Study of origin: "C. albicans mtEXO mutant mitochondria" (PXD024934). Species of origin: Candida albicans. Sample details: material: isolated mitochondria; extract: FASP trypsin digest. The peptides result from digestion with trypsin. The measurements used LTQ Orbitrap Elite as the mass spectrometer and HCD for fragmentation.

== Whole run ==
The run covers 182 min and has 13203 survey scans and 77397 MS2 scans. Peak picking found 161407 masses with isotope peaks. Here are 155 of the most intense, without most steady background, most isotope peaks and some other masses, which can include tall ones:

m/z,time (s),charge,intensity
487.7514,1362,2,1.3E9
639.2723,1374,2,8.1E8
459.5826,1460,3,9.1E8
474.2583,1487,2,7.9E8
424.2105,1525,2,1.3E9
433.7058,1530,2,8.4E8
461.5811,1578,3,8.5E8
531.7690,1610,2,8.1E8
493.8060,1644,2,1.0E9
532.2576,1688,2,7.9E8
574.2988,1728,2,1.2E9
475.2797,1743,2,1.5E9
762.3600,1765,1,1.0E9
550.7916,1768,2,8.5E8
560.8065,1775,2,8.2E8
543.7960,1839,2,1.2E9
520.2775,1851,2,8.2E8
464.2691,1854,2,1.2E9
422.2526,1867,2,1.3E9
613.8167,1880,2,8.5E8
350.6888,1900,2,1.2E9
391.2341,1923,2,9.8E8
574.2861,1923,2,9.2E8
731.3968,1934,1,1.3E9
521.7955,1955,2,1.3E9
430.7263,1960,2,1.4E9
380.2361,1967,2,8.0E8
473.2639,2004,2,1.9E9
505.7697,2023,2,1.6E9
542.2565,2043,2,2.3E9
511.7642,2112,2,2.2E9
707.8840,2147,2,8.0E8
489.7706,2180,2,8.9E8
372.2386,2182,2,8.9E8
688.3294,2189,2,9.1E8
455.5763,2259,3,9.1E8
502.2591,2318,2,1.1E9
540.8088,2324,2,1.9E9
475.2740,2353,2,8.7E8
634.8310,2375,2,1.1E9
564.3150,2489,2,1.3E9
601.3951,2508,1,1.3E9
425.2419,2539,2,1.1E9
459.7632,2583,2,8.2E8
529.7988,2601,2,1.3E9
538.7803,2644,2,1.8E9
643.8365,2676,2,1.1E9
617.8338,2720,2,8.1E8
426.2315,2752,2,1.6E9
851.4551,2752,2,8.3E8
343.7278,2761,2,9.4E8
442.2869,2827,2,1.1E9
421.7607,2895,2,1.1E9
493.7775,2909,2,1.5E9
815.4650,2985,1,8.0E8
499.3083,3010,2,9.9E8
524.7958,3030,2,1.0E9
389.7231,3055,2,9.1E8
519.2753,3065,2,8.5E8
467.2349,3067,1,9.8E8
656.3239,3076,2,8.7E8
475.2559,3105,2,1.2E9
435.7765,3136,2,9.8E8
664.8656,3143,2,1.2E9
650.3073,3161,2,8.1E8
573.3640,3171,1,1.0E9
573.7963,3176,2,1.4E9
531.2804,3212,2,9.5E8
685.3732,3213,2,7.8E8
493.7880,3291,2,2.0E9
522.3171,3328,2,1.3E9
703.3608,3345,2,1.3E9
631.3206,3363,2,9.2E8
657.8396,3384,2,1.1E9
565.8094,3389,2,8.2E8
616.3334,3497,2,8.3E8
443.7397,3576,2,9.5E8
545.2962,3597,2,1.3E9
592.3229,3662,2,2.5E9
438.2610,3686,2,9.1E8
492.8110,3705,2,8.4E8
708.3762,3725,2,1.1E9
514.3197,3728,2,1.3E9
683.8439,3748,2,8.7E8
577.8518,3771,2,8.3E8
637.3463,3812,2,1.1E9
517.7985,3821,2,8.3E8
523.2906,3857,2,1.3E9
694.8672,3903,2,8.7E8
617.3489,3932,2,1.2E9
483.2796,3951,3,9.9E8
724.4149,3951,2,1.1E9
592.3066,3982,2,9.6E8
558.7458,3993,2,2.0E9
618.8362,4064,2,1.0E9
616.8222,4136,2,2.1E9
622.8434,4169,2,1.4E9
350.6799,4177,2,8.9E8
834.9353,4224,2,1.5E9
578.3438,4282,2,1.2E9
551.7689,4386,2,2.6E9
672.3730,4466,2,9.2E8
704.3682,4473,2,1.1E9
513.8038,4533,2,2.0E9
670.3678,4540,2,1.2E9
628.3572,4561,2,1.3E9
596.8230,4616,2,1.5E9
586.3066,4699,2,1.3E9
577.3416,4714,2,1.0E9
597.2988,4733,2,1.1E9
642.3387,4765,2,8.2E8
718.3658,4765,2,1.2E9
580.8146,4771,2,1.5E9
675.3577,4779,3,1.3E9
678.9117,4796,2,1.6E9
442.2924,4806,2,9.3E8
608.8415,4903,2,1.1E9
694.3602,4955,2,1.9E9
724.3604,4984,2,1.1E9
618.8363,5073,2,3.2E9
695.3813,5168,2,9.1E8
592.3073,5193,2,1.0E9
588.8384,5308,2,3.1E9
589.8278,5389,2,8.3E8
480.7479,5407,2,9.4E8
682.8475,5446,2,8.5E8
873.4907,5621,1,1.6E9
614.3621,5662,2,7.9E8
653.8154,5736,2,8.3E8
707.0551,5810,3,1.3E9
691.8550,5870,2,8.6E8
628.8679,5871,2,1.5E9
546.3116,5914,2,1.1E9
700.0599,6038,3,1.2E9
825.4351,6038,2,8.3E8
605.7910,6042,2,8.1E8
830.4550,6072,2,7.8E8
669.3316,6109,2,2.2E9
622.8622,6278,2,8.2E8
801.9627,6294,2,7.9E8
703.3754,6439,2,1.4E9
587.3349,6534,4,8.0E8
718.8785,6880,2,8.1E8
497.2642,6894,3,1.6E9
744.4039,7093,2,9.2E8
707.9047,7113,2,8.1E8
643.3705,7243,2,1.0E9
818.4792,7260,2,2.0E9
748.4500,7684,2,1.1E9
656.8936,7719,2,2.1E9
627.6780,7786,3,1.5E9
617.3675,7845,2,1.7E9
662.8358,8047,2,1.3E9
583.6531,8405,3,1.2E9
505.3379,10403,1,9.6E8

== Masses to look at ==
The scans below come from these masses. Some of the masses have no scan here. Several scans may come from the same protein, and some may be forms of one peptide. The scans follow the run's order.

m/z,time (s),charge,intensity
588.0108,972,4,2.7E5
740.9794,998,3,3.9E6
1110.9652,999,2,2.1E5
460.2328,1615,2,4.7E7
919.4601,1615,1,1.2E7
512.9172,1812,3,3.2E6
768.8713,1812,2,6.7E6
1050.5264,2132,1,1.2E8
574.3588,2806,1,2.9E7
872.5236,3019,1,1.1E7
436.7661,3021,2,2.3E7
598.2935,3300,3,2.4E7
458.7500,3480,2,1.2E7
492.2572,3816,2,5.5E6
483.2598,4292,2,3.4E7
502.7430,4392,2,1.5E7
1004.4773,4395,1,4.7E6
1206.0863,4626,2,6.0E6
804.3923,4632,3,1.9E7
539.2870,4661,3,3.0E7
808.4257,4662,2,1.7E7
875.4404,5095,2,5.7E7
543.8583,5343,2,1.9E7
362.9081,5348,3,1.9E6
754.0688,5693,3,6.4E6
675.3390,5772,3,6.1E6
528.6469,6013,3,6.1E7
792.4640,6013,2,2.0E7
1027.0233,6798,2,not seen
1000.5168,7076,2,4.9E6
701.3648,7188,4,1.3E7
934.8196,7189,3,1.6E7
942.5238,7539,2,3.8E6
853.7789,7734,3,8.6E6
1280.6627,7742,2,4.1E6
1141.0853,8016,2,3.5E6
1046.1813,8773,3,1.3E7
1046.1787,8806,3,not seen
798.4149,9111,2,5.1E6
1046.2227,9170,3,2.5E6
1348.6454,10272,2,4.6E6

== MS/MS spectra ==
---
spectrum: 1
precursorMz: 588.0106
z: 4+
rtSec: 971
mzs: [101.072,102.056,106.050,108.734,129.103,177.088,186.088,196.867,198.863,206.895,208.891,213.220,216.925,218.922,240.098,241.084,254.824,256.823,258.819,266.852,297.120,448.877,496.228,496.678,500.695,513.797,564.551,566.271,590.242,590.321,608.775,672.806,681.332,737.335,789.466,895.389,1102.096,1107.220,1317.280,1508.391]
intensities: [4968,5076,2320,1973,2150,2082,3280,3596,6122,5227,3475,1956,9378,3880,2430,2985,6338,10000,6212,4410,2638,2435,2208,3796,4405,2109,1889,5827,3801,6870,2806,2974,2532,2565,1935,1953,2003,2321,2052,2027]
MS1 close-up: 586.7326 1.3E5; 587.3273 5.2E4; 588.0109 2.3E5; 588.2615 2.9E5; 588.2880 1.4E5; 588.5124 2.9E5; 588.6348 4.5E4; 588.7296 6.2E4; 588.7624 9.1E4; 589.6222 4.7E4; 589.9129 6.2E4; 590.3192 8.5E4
Proposed peptides:
1) KNHEQEHQGQQQEEGQQEAS: 0.60
From: Fth2p (FTH2, A0A1D8PRX4), if the peptide is right
Peak identities:
ion	m/z
y1	106.050
y2	177.088
b10++	608.775
b11++	672.806
b11+++	448.877
imm(Q)	101.072
imm(E)	102.056

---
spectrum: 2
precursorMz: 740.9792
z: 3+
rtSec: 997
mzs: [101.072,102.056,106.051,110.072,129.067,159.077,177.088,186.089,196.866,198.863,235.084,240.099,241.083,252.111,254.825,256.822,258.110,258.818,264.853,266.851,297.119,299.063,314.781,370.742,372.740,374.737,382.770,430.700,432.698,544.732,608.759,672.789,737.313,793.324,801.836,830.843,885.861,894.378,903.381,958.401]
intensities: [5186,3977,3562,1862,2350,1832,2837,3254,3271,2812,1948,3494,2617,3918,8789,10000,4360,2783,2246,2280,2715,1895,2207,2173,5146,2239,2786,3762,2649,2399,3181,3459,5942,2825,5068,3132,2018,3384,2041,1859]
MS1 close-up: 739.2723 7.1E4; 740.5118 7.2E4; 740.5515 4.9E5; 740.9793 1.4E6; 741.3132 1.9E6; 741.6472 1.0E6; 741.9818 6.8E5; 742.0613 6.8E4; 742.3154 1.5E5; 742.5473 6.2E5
Proposed peptides:
1) NHEQEHQGQQQEEGQQEAS: 0.99
From: Fth2p (FTH2, A0A1D8PRX4)
Peak identities:
ion	m/z
y1	106.051
y2	177.088
b2	252.111
b7	903.381
b9++	544.732
b10++	608.759
b11++	672.789
b12++	737.313
b13++	801.836
b15++	894.378
b16++	958.401
y2-H2O	159.077
b2-NH3	235.084
b13-NH3++	793.324
b15-NH3++	885.861
imm(Q)	101.072
imm(E)	102.056
imm(H)	110.072

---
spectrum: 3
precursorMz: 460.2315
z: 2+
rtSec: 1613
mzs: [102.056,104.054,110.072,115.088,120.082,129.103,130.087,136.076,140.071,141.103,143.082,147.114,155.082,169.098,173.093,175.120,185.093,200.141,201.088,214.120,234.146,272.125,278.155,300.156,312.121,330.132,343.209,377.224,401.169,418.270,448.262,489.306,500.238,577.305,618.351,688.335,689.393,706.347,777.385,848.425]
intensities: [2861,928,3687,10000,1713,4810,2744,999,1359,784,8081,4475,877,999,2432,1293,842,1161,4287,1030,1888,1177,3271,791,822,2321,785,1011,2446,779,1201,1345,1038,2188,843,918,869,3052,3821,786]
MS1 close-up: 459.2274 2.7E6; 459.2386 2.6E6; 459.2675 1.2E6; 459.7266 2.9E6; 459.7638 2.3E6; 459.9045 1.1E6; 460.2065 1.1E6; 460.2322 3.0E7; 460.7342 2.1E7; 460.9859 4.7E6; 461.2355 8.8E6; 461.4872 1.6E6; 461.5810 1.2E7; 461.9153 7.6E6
Proposed peptides:
1) AAAEEAVMK: 0.90
From: Sterol-4-alpha-carboxylate 3-dehydrogenase ERG26, decarboxylating (ERG26, Q5A1B0)
Peak identities:
ion	m/z
y1	147.114
y2	278.155
y3	377.224
y4	448.262
y5	577.305
y6	706.347
y7	777.385
y8	848.425
b2	143.082
b3	214.120
y1-H2O	129.103
y1-NH3	130.087
y6-H2O	688.335
a2	115.088
AE-CO internal	173.093
AE internal	201.088
AAE internal	272.125
EAV internal	300.156
AEE-H2O internal	312.121
AEE internal	330.132
AAEE internal	401.169
imm(E)	102.056
imm(M)	104.054

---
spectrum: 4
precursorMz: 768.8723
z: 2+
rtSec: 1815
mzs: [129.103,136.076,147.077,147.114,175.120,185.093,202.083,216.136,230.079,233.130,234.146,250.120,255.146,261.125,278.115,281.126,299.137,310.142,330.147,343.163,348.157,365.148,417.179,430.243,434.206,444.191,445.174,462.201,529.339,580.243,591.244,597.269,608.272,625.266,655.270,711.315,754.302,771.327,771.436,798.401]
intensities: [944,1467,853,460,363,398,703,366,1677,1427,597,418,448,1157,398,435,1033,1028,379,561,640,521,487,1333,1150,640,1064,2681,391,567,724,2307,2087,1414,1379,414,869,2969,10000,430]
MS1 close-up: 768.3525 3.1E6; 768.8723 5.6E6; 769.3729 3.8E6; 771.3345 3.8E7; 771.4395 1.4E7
Proposed peptides:
1) DNIATSHGYTTAASK: 0.90
From: Glutamyl-tRNA(Gln) amidotransferase subunit A, mitochondrial (HER2, Q5AK64)
Peak identities:
ion	m/z
y1	147.114
y2	234.146
y8	798.401
b2	230.079
b3	343.163
y1-H2O	129.103
y2-H2O	216.136
b12-NH3++	608.272
a2	202.083
imm(Y)	136.076

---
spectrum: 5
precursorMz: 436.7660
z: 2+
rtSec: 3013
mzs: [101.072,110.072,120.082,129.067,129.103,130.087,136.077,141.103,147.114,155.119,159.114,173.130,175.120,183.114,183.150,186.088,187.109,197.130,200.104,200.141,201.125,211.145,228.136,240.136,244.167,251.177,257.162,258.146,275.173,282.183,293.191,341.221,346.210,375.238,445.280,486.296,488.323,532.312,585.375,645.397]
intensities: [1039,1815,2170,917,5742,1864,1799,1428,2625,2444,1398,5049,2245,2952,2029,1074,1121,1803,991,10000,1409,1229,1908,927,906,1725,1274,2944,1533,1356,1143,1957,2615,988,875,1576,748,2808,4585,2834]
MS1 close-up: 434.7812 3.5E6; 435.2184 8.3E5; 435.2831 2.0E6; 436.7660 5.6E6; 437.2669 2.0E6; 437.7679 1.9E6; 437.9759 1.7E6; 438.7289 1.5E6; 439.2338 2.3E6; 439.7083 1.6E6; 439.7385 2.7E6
Proposed peptides:
1) NLLSVAQK: 0.99
From: Sterol-4-alpha-carboxylate 3-dehydrogenase ERG26, decarboxylating (ERG26, Q5A1B0)
Peak identities:
ion	m/z
y1	147.114
y2	275.173
y3	346.210
y4	445.280
y5	532.312
y6	645.397
b2	228.136
b3	341.221
y1-H2O	129.103
y1-NH3	130.087
y2-H2O	257.162
y2-NH3	258.146
a2	200.141
imm(Q)	101.072

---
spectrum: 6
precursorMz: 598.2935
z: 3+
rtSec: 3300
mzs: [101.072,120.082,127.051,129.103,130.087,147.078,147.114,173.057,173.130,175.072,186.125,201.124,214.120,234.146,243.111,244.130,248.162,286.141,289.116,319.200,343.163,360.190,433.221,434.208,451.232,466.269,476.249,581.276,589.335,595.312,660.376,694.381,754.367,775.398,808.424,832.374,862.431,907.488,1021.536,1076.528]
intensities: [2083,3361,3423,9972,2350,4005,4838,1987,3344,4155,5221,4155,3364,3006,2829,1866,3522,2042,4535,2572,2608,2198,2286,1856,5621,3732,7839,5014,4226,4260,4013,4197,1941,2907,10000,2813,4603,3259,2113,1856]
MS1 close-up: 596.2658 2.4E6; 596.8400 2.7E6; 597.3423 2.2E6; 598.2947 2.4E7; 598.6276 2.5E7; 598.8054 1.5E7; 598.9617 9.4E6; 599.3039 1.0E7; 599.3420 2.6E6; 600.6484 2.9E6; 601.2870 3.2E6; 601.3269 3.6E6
Proposed peptides:
1) GDLTSDKDVSDAINQSK: 0.99
From: Sterol-4-alpha-carboxylate 3-dehydrogenase ERG26, decarboxylating (ERG26, Q5A1B0)
Peak identities:
ion	m/z
y1	147.114
y2	234.146
y4	476.249
y5	589.335
y6	660.376
y7	775.398
y8	862.431
y10	1076.528
y14++	754.367
b2	173.057
b3	286.141
b8	832.374
y1-H2O	129.103
y1-NH3	130.087
imm(Q)	101.072
Probable second peptide in the scan: SSNVNVEFATK (2+), giving b2 175.072, y2 248.162, b3 289.116, y3 319.200, y4 466.269, y5 595.312, y6 694.381, y7 808.424, y8 907.488, y9 1021.536

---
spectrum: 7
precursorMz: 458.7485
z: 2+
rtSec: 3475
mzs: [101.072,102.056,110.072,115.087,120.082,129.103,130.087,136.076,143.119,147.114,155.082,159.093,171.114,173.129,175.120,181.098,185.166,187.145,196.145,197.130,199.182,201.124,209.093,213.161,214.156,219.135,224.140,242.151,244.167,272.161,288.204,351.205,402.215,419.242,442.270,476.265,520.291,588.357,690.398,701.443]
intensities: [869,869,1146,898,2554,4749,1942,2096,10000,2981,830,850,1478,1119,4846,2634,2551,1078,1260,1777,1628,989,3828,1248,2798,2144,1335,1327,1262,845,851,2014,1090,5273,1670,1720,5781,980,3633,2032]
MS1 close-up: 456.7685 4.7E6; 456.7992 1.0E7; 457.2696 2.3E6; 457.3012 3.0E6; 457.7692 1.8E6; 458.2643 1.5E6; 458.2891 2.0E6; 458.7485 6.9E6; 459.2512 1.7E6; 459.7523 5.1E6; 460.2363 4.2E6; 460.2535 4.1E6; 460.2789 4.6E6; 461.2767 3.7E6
Proposed peptides:
1) EPGITPFR: 0.95
From: Sterol-4-alpha-carboxylate 3-dehydrogenase ERG26, decarboxylating (ERG26, Q5A1B0)
Peak identities:
ion	m/z
y1	175.120
y3	419.242
y4	520.291
y6	690.398
y3-NH3	402.215
b2-H2O	209.093
a1	102.056
GIT internal	272.161
imm(F)	120.082

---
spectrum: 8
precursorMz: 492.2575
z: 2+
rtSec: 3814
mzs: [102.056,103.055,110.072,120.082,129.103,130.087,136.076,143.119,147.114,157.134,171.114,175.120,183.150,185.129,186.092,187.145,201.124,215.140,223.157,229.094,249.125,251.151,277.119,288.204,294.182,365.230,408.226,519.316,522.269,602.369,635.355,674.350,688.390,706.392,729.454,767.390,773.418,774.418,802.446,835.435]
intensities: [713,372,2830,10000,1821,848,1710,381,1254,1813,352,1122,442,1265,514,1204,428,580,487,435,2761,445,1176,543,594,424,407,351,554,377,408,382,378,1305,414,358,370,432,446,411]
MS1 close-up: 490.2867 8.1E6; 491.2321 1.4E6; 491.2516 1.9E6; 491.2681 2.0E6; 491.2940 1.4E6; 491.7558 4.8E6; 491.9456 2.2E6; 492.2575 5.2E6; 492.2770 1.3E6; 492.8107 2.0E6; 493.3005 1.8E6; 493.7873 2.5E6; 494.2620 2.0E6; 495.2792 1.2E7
Proposed peptides:
1) FEALNNFK via the M+1 peak: 0.99
From: MINDY deubiquitinase domain-containing protein (CAALFM_C208620WA, A0A1D8PIB7)
Peak identities:
ion	m/z
y1	147.114
y2	294.182
y3	408.226
y4	522.269
y5	635.355
y6	706.392
y7	835.435
b2	277.119
y1-H2O	129.103
y1-NH3	130.087
a2	249.125
AL-CO internal	157.134
AL internal	185.129
NN internal	229.094
imm(E)	102.056
imm(F)	120.082

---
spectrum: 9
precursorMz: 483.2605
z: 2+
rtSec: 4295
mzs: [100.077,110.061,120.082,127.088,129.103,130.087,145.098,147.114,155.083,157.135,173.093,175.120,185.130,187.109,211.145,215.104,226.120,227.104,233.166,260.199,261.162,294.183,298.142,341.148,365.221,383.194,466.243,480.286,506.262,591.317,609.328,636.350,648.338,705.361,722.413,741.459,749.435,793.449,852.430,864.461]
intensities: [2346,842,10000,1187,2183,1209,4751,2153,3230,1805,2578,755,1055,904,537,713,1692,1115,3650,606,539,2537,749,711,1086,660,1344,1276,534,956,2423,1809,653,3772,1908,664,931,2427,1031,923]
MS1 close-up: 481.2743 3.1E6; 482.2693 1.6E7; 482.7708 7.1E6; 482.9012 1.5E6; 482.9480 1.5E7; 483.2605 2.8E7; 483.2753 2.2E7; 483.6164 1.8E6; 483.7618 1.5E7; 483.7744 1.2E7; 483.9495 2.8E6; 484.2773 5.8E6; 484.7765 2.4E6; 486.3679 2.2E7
Proposed peptides:
1) LFGGPEFAK: 0.98
From: Glutathione reductase (GLR1, Q59NQ5)
Peak identities:
ion	m/z
y1	147.114
y3	365.221
y5	591.317
y6	648.338
y7	705.361
y8	852.430
b2	261.162
y1-H2O	129.103
y1-NH3	130.087
a2	233.166
GGPE internal	341.148
imm(F)	120.082
Probable second peptide in the scan: VDLGIGAYR (2+), giving y1 175.120, b2 215.104, y4 466.243, y6 636.350, y7 749.435, y8 864.461

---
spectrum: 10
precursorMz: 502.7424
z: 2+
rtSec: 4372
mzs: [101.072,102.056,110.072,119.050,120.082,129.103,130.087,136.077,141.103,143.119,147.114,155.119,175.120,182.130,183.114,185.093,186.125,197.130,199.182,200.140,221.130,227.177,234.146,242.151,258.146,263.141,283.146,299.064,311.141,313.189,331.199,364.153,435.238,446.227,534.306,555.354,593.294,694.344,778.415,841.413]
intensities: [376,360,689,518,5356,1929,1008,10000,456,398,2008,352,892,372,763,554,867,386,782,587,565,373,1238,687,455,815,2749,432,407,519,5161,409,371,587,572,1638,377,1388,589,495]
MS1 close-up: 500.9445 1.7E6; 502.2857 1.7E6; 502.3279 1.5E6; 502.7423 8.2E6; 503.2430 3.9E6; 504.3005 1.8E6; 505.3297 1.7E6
Proposed peptides:
1) YFTFDPSK: 0.99
From: Sterol-4-alpha-carboxylate 3-dehydrogenase ERG26, decarboxylating (ERG26, Q5A1B0)
Peak identities:
ion	m/z
y1	147.114
y2	234.146
y3	331.199
y4	446.227
y5	593.294
y6	694.344
y7	841.413
b2	311.141
y1-H2O	129.103
y1-NH3	130.087
y3-H2O	313.189
a2	283.146
PS internal	185.093
TFD internal	364.153
imm(F)	120.082
imm(Y)	136.077

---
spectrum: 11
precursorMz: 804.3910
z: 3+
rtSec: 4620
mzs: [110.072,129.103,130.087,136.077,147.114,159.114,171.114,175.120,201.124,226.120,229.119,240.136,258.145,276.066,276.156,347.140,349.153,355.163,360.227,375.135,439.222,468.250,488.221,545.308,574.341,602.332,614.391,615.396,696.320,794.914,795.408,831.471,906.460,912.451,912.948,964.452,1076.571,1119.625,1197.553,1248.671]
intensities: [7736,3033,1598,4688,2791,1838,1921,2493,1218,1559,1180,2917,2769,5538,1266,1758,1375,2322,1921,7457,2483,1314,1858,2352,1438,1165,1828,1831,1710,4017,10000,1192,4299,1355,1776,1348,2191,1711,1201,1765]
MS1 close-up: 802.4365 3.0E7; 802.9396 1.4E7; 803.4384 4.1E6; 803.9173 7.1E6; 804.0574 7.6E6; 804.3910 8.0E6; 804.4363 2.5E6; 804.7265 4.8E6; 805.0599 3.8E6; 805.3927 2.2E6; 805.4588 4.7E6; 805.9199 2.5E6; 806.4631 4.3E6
Proposed peptides:
1) C(cam)DVIVHSASPMHGLPQEIYEK via the M+1 peak: 0.99
From: Sterol-4-alpha-carboxylate 3-dehydrogenase ERG26, decarboxylating (ERG26, Q5A1B0)
Peak identities:
ion	m/z
y1	147.114
y2	276.156
y3	439.222
y7	906.460
y9	1076.571
y16++	912.451
b2	276.066
b3	375.135
b4	488.221
b11	1197.553
b13++	696.320
y1-H2O	129.103
y1-NH3	130.087
y2-H2O	258.145
a3	347.140
GL internal	171.114
PQ internal	226.120
PQE internal	355.163
LPQE internal	468.250
imm(H)	110.072
imm(Y)	136.077
y16++ M+1	912.948

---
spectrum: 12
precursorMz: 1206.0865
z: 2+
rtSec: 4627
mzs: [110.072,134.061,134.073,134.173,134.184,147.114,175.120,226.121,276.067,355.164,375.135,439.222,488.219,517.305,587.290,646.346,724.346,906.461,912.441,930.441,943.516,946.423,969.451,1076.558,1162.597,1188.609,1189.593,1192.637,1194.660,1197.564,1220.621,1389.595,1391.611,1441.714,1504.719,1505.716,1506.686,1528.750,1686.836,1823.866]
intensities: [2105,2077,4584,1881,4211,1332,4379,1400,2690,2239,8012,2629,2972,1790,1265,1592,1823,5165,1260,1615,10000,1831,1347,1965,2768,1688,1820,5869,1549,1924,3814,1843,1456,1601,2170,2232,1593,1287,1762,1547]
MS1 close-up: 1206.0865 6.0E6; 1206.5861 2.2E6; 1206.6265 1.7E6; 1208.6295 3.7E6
Proposed peptides:
1) C(cam)DVIVHSASPMHGLPQEIYEK via the M+1 peak: 0.99
From: Sterol-4-alpha-carboxylate 3-dehydrogenase ERG26, decarboxylating (ERG26, Q5A1B0)
Peak identities:
ion	m/z
y1	147.114
y3	439.222
y7	906.461
y9	1076.558
y12	1441.714
y13	1528.750
y15	1686.836
y16	1823.866
y16++	912.441
b2	276.067
b3	375.135
b4	488.219
b5	587.290
b6	724.346
b9	969.451
b13	1391.611
b14	1504.719
PQ internal	226.121
PQE internal	355.164
imm(H)	110.072
b14 M+1	1505.716

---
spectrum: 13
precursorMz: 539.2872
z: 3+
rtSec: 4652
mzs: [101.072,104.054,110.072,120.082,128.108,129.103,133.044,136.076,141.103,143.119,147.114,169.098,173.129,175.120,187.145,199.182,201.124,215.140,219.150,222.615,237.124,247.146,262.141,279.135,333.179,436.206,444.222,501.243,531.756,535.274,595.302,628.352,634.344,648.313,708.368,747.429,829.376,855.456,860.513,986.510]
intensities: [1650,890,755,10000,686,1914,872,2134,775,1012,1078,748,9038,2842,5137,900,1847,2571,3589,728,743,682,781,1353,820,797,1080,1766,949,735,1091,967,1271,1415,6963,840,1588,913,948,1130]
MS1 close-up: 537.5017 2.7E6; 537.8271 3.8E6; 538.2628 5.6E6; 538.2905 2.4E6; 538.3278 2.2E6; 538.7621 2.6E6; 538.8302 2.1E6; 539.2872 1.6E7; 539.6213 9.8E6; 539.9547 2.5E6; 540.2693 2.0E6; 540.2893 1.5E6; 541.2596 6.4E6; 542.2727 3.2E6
Proposed peptides:
1) TVC(cam)LRPAGIFGPGDR: 0.99
From: Sterol-4-alpha-carboxylate 3-dehydrogenase ERG26, decarboxylating (ERG26, Q5A1B0)
Peak identities:
ion	m/z
y1	175.120
y4	444.222
y4++	222.615
y5	501.243
y6	648.313
y10	986.510
y12++	628.352
y13++	708.368
b2	201.124
b8	855.456
a2	173.129
PA-CO internal	141.103
PA internal	169.098
imm(F)	120.082
imm(C(cam))	133.044
Probable second peptide in the scan: TLLIVVSSDK (2+), giving y1 147.114, b2 215.140, y2 262.141, y4 436.206, y5 535.274, y6 634.344, y7 747.429, y8 860.513

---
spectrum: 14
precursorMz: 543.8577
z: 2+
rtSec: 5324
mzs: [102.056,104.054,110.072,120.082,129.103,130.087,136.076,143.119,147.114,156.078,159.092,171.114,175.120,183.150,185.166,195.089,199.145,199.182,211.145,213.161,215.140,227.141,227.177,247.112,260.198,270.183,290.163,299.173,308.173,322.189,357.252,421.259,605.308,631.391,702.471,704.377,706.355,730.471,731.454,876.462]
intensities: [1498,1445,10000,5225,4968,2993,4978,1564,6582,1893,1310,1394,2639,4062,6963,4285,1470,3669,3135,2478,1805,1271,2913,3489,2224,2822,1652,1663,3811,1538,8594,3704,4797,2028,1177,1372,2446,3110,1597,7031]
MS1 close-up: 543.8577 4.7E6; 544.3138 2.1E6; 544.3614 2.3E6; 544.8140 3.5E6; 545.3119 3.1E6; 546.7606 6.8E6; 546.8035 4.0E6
Proposed peptides:
1) HGILPLVPLK: 0.99
From: Fth2p (FTH2, A0A1D8PRX4)
Peak identities:
ion	m/z
y1	147.114
y2	260.198
y3	357.252
b2	195.089
b3	308.173
b4	421.259
b6	631.391
b7	730.471
y1-H2O	129.103
y1-NH3	130.087
b3-H2O	290.163
a7	702.471
imm(H)	110.072
Probable second peptide in the scan: VLGLTPGEFR (2+), giving y1 175.120, b2 213.161, b3 270.183, y2 322.189, y5 605.308, y6 706.355, y8 876.462

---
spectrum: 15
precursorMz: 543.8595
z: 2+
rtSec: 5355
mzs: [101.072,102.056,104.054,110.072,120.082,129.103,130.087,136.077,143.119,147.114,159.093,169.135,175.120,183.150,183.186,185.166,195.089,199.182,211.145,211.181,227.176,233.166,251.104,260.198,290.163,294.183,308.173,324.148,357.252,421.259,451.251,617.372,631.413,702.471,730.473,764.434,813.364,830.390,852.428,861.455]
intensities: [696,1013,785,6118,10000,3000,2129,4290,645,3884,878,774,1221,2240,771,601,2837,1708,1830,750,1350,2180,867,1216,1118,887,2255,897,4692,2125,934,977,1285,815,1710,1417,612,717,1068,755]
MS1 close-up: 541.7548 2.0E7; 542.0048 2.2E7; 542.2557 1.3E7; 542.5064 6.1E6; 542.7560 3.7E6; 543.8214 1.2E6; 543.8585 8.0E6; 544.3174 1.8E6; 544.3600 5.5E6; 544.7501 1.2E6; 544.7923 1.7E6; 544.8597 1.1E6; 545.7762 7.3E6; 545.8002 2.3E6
The same precursor as scan 14. The peaks in common include that scan's b2, b3, b4, y1, y2 and y3.
Proposed peptides:
1) HGILPLVPLK: 0.99
From: Fth2p (FTH2, A0A1D8PRX4)
Peak identities:
ion	m/z
y1	147.114
y2	260.198
y3	357.252
b2	195.089
b3	308.173
b4	421.259
y1-H2O	129.103
y1-NH3	130.087
b3-H2O	290.163
imm(H)	110.072

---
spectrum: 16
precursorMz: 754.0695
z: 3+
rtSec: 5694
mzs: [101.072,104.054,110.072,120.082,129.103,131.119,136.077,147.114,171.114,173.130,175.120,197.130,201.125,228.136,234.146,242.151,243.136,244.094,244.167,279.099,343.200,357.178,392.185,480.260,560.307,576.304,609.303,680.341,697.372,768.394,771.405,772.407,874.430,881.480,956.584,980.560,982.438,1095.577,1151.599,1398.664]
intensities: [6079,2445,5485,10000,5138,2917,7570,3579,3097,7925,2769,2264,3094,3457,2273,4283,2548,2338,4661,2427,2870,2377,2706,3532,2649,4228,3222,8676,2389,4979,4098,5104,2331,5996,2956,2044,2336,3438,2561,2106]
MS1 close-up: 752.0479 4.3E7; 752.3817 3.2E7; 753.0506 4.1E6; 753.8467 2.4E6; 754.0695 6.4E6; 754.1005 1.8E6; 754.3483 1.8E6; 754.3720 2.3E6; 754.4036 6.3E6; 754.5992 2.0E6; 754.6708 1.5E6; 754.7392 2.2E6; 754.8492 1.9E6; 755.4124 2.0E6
Proposed peptides:
1) IQDYLLLDQQQDKEVLGNK: 0.60
From: MINDY deubiquitinase domain-containing protein (CAALFM_C208620WA, A0A1D8PIB7), if the peptide is right
Peak identities:
ion	m/z
y1	147.114
b2	242.151
b3	357.178
y1-H2O	129.103
imm(Q)	101.072
imm(Y)	136.077

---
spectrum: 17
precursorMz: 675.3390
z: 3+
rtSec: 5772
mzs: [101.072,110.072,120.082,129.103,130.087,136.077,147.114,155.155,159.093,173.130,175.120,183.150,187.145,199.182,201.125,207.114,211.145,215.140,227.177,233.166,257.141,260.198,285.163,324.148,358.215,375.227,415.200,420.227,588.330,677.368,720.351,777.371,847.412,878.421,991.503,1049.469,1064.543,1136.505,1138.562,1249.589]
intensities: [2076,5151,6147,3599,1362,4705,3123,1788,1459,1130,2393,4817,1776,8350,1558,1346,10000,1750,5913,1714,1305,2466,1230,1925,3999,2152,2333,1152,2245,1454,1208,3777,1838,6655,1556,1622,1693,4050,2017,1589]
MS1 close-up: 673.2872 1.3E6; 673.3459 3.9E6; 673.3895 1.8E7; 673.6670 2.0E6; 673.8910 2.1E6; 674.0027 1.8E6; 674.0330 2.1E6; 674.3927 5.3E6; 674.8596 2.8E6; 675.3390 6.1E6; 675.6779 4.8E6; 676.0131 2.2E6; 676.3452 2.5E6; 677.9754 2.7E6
Proposed peptides:
1) ILLGNYTLSSDSGDHYLR: 0.90
From: Glutamyl-tRNA(Gln) amidotransferase subunit A, mitochondrial (HER2, Q5AK64)
Peak identities:
ion	m/z
y1	175.120
y4	588.330
y7	847.412
y9	1049.469
y10	1136.505
y11	1249.589
b2	227.177
y7-H2O++	415.200
a2	199.182
imm(H)	110.072
imm(Y)	136.077

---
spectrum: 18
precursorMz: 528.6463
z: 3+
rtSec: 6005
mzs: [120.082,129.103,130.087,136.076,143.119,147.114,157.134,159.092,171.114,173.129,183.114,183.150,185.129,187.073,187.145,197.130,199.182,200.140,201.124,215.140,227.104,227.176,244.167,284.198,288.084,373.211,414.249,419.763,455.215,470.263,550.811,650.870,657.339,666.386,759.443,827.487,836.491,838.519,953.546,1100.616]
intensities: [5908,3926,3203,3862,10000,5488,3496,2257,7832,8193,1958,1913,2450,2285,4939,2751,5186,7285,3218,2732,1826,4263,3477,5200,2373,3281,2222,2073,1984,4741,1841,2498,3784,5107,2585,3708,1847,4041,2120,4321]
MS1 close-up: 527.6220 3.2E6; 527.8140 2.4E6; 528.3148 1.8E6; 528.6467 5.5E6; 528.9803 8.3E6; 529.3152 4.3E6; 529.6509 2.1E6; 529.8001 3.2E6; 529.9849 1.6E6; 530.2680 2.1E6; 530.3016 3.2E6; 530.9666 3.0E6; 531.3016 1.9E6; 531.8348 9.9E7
Proposed peptides:
1) VAITVFDVRPLPEK: 0.98
From: Sterol-4-alpha-carboxylate 3-dehydrogenase ERG26, decarboxylating (ERG26, Q5A1B0)
Peak identities:
ion	m/z
y1	147.114
y3	373.211
y7	838.519
y7++	419.763
y8	953.546
y9	1100.616
y9++	550.811
y11++	650.870
b2	171.114
b3	284.198
y1-H2O	129.103
y1-NH3	130.087
a2	143.119
imm(F)	120.082

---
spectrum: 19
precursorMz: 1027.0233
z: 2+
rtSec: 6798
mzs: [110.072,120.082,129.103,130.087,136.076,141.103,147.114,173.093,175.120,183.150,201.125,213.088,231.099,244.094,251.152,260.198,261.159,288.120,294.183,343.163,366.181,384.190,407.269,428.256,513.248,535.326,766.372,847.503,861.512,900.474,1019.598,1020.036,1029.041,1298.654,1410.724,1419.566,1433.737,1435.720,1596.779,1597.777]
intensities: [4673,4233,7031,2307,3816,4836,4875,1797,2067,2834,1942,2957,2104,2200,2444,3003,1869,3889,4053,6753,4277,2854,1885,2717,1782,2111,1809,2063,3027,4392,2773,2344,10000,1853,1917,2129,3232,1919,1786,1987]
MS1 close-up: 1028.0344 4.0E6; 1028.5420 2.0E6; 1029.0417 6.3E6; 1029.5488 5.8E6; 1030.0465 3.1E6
Proposed peptides:
1) LGGDIYSQDQNPDYLLLK via the M+1 peak: 0.90
From: MINDY deubiquitinase domain-containing protein (CAALFM_C208620WA, A0A1D8PIB7)
Peak identities:
ion	m/z
y1	147.114
y2	260.198
y7	861.512
y12	1433.737
b4	343.163
y1-H2O	129.103
y1-NH3	130.087
imm(Y)	136.076

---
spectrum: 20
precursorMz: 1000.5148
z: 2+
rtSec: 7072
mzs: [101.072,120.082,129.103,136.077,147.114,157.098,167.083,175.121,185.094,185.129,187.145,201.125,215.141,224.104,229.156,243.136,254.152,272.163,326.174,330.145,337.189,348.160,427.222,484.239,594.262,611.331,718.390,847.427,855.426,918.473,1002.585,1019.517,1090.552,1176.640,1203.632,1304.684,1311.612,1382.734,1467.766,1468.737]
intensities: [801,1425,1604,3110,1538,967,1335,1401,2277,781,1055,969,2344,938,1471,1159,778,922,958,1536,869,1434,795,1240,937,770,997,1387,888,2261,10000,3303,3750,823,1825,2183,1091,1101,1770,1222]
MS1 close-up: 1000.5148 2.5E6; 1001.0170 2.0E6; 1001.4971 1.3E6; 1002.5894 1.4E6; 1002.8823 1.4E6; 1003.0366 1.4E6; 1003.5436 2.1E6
Proposed peptides:
1) ALPSYYTLATAEAASNLSR via the M+1 peak: 0.95
From: Glutamyl-tRNA(Gln) amidotransferase subunit A, mitochondrial (HER2, Q5AK64)
Peak identities:
ion	m/z
y1	175.121
y7	718.390
y8	847.427
y9	918.473
y10	1019.517
y11	1090.552
y12	1203.632
y13	1304.684
y14	1467.766
b2	185.129
PSY-H2O internal	330.145
PSY internal	348.160
imm(Y)	136.077

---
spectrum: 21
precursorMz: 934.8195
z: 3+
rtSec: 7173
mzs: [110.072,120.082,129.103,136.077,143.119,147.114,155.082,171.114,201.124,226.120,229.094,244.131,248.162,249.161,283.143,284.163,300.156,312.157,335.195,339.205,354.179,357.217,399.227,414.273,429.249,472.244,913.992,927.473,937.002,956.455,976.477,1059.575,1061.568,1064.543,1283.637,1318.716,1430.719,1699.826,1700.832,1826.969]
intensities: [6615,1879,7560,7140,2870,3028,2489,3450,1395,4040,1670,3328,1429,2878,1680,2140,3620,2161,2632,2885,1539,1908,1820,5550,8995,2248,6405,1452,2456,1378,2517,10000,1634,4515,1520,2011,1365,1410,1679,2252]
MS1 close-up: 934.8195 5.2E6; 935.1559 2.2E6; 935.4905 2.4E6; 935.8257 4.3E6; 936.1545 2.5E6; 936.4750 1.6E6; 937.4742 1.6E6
Proposed peptides:
1) DKLDYNNIPSVIFSHPEAGSIGLSTK: 0.90
From: Glutathione reductase (GLR1, Q59NQ5)
Peak identities:
ion	m/z
y1	147.114
y2	248.162
y3	335.195
y11	1059.575
y18	1826.969
y18++	913.992
b2	244.131
b3	357.217
b4	472.244
b8	976.477
y1-H2O	129.103
b2-H2O	226.120
b3-H2O	339.205
IG-CO internal	143.119
IG internal	171.114
SI internal	201.124
NN internal	229.094
PSV internal	284.163
imm(H)	110.072
imm(F)	120.082
imm(Y)	136.077

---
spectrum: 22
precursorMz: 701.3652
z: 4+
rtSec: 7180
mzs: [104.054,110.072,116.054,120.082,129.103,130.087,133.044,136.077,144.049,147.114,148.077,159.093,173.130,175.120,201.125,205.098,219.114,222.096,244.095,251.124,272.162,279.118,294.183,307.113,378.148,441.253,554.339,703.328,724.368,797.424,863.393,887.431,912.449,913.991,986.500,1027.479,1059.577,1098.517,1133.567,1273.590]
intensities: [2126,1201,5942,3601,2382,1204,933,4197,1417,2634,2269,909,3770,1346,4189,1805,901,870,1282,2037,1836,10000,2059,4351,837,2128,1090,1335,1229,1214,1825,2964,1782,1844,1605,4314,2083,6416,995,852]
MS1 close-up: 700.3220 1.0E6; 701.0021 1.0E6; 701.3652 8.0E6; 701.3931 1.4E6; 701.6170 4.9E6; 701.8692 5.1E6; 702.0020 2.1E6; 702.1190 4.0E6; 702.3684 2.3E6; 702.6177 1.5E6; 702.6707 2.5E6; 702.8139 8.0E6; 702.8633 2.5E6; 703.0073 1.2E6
Same neutral mass as scan 21, in a different charge state and at about the same time. The peaks in common include that scan's y1, y11 and y18++.
Proposed peptides:
1) DKLDYNNIPSVIFSHPEAGSIGLSTK: 0.60
From: Glutathione reductase (GLR1, Q59NQ5), if the peptide is right
Peak identities:
ion	m/z
y1	147.114
y11	1059.577
y18++	913.991
b7	863.393
y1-H2O	129.103
y1-NH3	130.087
y3-H2O++	159.093
b16-NH3++	912.449
imm(H)	110.072
imm(F)	120.082
imm(Y)	136.077

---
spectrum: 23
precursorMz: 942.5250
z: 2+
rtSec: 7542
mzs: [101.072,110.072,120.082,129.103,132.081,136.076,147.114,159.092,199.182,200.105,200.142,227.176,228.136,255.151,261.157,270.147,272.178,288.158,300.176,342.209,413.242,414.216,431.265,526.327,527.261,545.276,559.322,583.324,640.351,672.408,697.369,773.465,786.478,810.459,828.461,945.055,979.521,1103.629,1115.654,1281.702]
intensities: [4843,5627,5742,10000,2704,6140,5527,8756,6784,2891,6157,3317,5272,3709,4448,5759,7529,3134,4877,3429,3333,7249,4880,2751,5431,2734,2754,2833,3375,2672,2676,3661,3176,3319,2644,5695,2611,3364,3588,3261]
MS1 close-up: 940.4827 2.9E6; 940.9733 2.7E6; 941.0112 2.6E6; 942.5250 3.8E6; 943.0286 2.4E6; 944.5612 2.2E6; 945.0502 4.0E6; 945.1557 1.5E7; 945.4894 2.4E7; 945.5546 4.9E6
Proposed peptides:
1) WLNLNQTQLTLQGLNK: 0.99
From: MINDY deubiquitinase domain-containing protein (CAALFM_C208620WA, A0A1D8PIB7)
Peak identities:
ion	m/z
y1	147.114
y2	261.157
y4	431.265
y5	559.322
y6	672.408
y7	773.465
y10	1115.654
b2	300.176
b3	414.216
y1-H2O	129.103
a2	272.178
imm(Q)	101.072
imm(W)	159.092

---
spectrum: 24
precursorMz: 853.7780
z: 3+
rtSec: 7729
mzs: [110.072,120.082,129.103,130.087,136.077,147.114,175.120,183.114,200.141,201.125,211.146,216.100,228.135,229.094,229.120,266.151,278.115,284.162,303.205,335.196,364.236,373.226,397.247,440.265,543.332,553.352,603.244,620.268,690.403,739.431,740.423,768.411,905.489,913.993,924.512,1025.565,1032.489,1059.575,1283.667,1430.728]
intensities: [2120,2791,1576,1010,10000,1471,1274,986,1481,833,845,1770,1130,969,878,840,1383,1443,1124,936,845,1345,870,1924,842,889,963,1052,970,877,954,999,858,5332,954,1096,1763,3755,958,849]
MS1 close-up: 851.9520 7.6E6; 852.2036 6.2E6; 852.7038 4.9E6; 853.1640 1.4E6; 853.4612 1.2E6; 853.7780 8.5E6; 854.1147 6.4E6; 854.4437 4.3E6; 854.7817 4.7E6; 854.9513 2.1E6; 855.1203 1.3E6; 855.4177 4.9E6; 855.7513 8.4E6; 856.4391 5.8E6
Relative to scan 21, the neutral mass is about 243.12 Da lighter. Recurring here: that scan's y1, y3, y11 and y18++. Shifted by that mass: that scan's b4 to 229.120 (b2 here).
Proposed peptides:
1) LDYNNIPSVIFSHPEAGSIGLSTK: 0.90
From: Glutathione reductase (GLR1, Q59NQ5)
Peak identities:
ion	m/z
y1	147.114
y3	335.196
y11	1059.575
y13	1283.667
y14	1430.728
y18++	913.993
b2	229.120
b5	620.268
y1-H2O	129.103
y1-NH3	130.087
b5-NH3	603.244
a2	201.125
NI-CO internal	200.141
IP internal	211.146
AGS internal	216.100
NI internal	228.135
NN internal	229.094
PSV-H2O internal	266.151
YN internal	278.115
PSV internal	284.162
IPSV internal	397.247
imm(H)	110.072
imm(F)	120.082
imm(Y)	136.077

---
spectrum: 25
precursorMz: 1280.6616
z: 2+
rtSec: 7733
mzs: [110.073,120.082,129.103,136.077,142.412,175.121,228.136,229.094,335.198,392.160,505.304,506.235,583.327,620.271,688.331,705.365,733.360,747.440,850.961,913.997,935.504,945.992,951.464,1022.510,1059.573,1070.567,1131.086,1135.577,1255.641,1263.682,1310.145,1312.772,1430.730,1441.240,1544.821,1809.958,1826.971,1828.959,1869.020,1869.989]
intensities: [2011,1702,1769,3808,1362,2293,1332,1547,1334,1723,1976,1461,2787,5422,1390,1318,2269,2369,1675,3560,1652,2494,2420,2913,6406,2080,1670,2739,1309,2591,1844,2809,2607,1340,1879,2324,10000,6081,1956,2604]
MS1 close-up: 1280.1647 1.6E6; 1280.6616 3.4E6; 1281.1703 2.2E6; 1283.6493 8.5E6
Proposed peptides:
1) LDYNNIPSVIFSHPEAGSIGLSTK via the M+1 peak: 0.90
From: Glutathione reductase (GLR1, Q59NQ5)
Peak identities:
ion	m/z
y3	335.198
y5	505.304
y11	1059.573
y14	1430.730
y18	1826.971
y18++	913.997
b4	506.235
b5	620.271
b6	733.360
y1-H2O	129.103
y18-NH3	1809.958
a6	705.365
NI internal	228.136
NN internal	229.094
YNN internal	392.160
imm(H)	110.073
imm(F)	120.082
imm(Y)	136.077

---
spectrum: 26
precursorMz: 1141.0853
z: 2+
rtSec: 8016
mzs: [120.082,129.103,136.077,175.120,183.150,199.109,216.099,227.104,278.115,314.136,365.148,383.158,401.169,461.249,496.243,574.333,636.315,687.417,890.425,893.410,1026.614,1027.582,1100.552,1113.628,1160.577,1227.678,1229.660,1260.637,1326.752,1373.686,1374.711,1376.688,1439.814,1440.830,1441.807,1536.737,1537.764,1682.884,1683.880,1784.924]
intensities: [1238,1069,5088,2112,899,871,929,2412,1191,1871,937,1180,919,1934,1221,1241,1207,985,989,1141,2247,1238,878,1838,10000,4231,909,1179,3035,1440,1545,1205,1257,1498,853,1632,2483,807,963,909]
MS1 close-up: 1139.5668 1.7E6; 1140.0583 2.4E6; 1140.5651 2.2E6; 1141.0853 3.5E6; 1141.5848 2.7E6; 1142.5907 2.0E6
Proposed peptides:
1) YGYNTNELVNSPIELIATNR: 0.99
From: Glutamyl-tRNA(Gln) amidotransferase subunit A, mitochondrial (HER2, Q5AK64)
Peak identities:
ion	m/z
y1	175.120
y4	461.249
y5	574.333
y6	687.417
y9	1026.614
y10	1113.628
y11	1227.678
y12	1326.752
y13	1439.814
y15	1682.884
imm(Y)	136.077
y15 M+1	1683.880

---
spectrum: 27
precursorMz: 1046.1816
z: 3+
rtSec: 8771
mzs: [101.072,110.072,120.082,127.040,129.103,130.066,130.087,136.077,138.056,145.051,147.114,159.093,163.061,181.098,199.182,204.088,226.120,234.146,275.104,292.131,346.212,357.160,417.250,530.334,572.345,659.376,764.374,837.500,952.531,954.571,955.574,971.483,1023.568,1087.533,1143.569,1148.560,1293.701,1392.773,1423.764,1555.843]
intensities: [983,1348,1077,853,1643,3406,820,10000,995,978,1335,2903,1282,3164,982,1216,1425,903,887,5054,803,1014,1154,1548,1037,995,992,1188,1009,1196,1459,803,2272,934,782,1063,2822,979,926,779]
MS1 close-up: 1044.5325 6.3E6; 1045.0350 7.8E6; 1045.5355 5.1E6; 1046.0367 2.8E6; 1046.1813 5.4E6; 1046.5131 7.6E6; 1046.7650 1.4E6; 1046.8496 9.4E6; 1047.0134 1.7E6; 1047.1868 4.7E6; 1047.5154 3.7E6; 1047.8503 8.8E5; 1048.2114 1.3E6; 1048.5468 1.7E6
Proposed peptides:
1) YQLGDNNNLFDWTYVGNVADAHVLAAQK: 0.90
From: Sterol-4-alpha-carboxylate 3-dehydrogenase ERG26, decarboxylating (ERG26, Q5A1B0)
Peak identities:
ion	m/z
y1	147.114
y3	346.212
y4	417.250
y5	530.334
y8	837.500
y9	952.531
y10	1023.568
y13	1293.701
y14	1392.773
y15	1555.843
b2	292.131
y1-H2O	129.103
y1-NH3	130.087
b2-NH3	275.104
imm(Q)	101.072
imm(H)	110.072
imm(F)	120.082
imm(Y)	136.077
imm(W)	159.093

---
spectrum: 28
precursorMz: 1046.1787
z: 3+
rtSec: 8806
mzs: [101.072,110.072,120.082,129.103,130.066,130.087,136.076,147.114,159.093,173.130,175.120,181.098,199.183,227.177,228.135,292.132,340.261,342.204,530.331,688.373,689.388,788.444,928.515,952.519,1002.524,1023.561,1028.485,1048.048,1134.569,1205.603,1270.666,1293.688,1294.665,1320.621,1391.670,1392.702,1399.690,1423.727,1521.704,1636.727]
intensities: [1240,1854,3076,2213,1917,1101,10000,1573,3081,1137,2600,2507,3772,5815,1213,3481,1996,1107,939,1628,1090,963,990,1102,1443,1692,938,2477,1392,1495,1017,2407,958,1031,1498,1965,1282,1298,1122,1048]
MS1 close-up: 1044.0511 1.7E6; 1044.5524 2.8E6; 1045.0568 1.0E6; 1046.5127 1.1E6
The same precursor as scan 27. Recurring here: scan 27's b2, y1, y5, y9, y10 and y13.
Proposed peptides:
1) YQLGDNNNLFDWTYVGNVADAHVLAAQK: 0.60
From: Sterol-4-alpha-carboxylate 3-dehydrogenase ERG26, decarboxylating (ERG26, Q5A1B0), if the peptide is right
Peak identities:
ion	m/z
y1	147.114
y5	530.331
y9	952.519
y10	1023.561
y13	1293.688
b2	292.132
y1-H2O	129.103
y1-NH3	130.087
y14-NH3++	688.373
NL internal	228.135
imm(Q)	101.072
imm(H)	110.072
imm(F)	120.082
imm(Y)	136.076
imm(W)	159.093

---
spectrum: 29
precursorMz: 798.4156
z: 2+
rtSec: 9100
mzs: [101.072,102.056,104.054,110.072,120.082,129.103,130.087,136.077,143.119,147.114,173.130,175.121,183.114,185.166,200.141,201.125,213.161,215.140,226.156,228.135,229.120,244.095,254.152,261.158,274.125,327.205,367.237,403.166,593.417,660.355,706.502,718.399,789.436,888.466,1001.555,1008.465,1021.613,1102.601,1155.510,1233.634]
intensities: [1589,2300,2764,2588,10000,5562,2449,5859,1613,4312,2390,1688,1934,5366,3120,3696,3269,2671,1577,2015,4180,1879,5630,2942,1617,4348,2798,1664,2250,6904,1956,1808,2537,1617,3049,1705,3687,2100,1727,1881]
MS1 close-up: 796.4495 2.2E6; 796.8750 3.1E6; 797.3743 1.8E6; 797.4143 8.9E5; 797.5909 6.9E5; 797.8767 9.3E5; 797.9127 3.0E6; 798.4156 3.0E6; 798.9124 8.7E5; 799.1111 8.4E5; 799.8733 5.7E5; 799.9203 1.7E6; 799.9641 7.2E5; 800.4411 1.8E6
Proposed peptides:
1) LVNLFDQLENFDK via the M+1 peak: 0.75
From: MINDY deubiquitinase domain-containing protein (CAALFM_C208620WA, A0A1D8PIB7), if the peptide is right
Peak identities:
ion	m/z
y1	147.114
y8	1008.465
b2	213.161
b3	327.205
y1-H2O	129.103
y1-NH3	130.087
a2	185.166
imm(Q)	101.072
imm(E)	102.056
imm(F)	120.082

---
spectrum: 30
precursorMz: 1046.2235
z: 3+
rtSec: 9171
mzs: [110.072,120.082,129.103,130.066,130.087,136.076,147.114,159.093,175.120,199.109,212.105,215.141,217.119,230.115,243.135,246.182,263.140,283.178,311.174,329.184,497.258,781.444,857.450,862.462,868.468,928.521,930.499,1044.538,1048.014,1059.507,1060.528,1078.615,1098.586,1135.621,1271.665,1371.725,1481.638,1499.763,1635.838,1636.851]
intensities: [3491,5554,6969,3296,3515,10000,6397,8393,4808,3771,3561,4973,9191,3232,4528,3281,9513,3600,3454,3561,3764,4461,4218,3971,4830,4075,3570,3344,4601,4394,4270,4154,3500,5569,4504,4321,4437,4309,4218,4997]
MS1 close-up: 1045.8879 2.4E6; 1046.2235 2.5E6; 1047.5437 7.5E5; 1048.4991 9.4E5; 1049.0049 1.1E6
Proposed peptides:
1) DKWNSLISDLVVEPTNSTGPLSGTTYIVK via the M+2 peak: 0.85
From: Glutamyl-tRNA(Gln) amidotransferase subunit A, mitochondrial (HER2, Q5AK64)
Peak identities:
ion	m/z
y1	147.114
y2	246.182
y7	781.444
y8	868.468
y10	1078.615
y11	1135.621
y16	1635.838
b7	857.450
b9	1059.507
b11	1271.665
b13	1499.763
y1-H2O	129.103
y1-NH3	130.087
imm(Y)	136.076
imm(W)	159.093
y16 M+1	1636.851

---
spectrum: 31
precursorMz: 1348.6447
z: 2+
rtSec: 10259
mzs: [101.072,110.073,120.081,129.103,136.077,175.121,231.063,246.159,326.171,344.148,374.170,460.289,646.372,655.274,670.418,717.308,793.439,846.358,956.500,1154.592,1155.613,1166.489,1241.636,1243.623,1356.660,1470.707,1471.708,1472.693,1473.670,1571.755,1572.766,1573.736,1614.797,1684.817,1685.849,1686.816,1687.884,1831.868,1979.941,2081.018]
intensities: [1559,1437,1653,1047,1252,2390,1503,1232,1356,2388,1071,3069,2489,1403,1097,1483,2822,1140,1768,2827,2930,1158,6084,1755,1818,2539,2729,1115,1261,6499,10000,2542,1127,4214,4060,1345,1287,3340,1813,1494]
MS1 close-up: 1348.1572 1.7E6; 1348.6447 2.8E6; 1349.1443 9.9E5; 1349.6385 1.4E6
Proposed peptides:
1) DDISGQTFFITNDSPTYFWTLAR via the M+1 peak: 0.99
From: Sterol-4-alpha-carboxylate 3-dehydrogenase ERG26, decarboxylating (ERG26, Q5A1B0)
Peak identities:
ion	m/z
y1	175.121
y2	246.159
y4	460.289
y5	646.372
y6	793.439
y7	956.500
y9	1154.592
y10	1241.636
y11	1356.660
y12	1470.707
y13	1571.755
y14	1684.817
b2	231.063
b3	344.148
b7	717.308
b8-H2O	846.358
SGQT internal	374.170
imm(Q)	101.072
imm(F)	120.081
imm(Y)	136.077
y12 M+1	1471.708
y13 M+1	1572.766

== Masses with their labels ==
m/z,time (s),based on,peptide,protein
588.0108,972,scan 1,KNHEQEHQGQQQEEGQQEAS (uncertain),"FTH2, if the peptide is right"
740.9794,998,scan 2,NHEQEHQGQQQEEGQQEAS,FTH2
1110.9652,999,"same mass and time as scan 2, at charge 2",NHEQEHQGQQQEEGQQEAS,FTH2
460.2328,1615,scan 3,AAAEEAVMK,ERG26
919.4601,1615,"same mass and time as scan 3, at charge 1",AAAEEAVMK,ERG26
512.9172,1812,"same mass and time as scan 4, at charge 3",DNIATSHGYTTAASK,HER2
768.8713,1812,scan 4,DNIATSHGYTTAASK,HER2
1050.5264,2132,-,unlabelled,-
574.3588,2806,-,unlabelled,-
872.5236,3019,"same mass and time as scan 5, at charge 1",NLLSVAQK,ERG26
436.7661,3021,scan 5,NLLSVAQK,ERG26
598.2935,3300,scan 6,GDLTSDKDVSDAINQSK,ERG26
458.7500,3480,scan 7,EPGITPFR,ERG26
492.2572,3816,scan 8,FEALNNFK via the M+1 peak,MINDY deubiquitinase domain-containing protein (A0A1D8PIB7)
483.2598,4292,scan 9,LFGGPEFAK,GLR1
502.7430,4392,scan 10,YFTFDPSK,ERG26
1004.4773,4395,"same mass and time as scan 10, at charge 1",YFTFDPSK,ERG26
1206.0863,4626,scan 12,C(cam)DVIVHSASPMHGLPQEIYEK via the M+1 peak,ERG26
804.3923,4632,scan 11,C(cam)DVIVHSASPMHGLPQEIYEK via the M+1 peak,ERG26
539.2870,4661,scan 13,TVC(cam)LRPAGIFGPGDR,ERG26
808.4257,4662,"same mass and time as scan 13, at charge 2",TVC(cam)LRPAGIFGPGDR,ERG26
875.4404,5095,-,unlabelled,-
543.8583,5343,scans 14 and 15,HGILPLVPLK,FTH2
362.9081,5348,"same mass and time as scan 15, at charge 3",HGILPLVPLK,FTH2
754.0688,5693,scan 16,IQDYLLLDQQQDKEVLGNK (uncertain),"MINDY deubiquitinase domain-containing protein (A0A1D8PIB7), if the peptide is right"
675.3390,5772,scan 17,ILLGNYTLSSDSGDHYLR,HER2
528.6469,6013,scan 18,VAITVFDVRPLPEK,ERG26
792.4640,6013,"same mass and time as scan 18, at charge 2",VAITVFDVRPLPEK,ERG26
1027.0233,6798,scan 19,LGGDIYSQDQNPDYLLLK via the M+1 peak,MINDY deubiquitinase domain-containing protein (A0A1D8PIB7)
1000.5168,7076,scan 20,ALPSYYTLATAEAASNLSR via the M+1 peak,HER2
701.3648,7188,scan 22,DKLDYNNIPSVIFSHPEAGSIGLSTK (uncertain),"GLR1, if the peptide is right"
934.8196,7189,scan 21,DKLDYNNIPSVIFSHPEAGSIGLSTK,GLR1
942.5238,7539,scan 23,WLNLNQTQLTLQGLNK,MINDY deubiquitinase domain-containing protein (A0A1D8PIB7)
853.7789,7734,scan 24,LDYNNIPSVIFSHPEAGSIGLSTK,GLR1
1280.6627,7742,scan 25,LDYNNIPSVIFSHPEAGSIGLSTK via the M+1 peak,GLR1
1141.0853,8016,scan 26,YGYNTNELVNSPIELIATNR,HER2
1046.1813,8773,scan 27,YQLGDNNNLFDWTYVGNVADAHVLAAQK,ERG26
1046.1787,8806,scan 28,YQLGDNNNLFDWTYVGNVADAHVLAAQK (uncertain),"ERG26, if the peptide is right"
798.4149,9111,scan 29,LVNLFDQLENFDK via the M+1 peak (uncertain),"MINDY deubiquitinase domain-containing protein (A0A1D8PIB7), if the peptide is right"
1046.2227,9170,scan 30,DKWNSLISDLVVEPTNSTGPLSGTTYIVK via the M+2 peak,HER2
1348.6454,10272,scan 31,DDISGQTFFITNDSPTYFWTLAR via the M+1 peak,ERG26

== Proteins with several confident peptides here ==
- Scans 2, 14 and 15: 2 peptides of Fth2p (FTH2, A0A1D8PRX4). These scans cover residues 466-475 and 493-511 of its 511 residues. Scan 1 may belong here too.
- Scans 3, 5, 6, 7, 10, 11, 12, 13, 18, 27 and 31: 10 peptides of Sterol-4-alpha-carboxylate 3-dehydrogenase ERG26, decarboxylating (ERG26, Q5A1B0). These scans cover residues 32-45, 49-56, 62-99, 107-114, 157-165, 174-188, 205-232, 240-262 and 301-308 of its 350 residues. Scan 28 may belong here too.
- Scans 4, 17, 20, 26 and 30: 5 peptides of Glutamyl-tRNA(Gln) amidotransferase subunit A, mitochondrial (HER2, Q5AK64). These scans cover residues 19-62, 271-289, 295-314 and 326-343 of its 450 residues.
- Scans 8, 19 and 23: 3 peptides of MINDY deubiquitinase domain-containing protein (CAALFM_C208620WA, A0A1D8PIB7). These scans cover residues 114-121, 295-310 and 396-413 of its 493 residues. Scans 16 and 29 may belong here too.
- Scans 9, 21, 24 and 25: 3 peptides of Glutathione reductase (GLR1, Q59NQ5). These scans cover residues 386-420 of its 516 residues. Scan 22 may belong here too.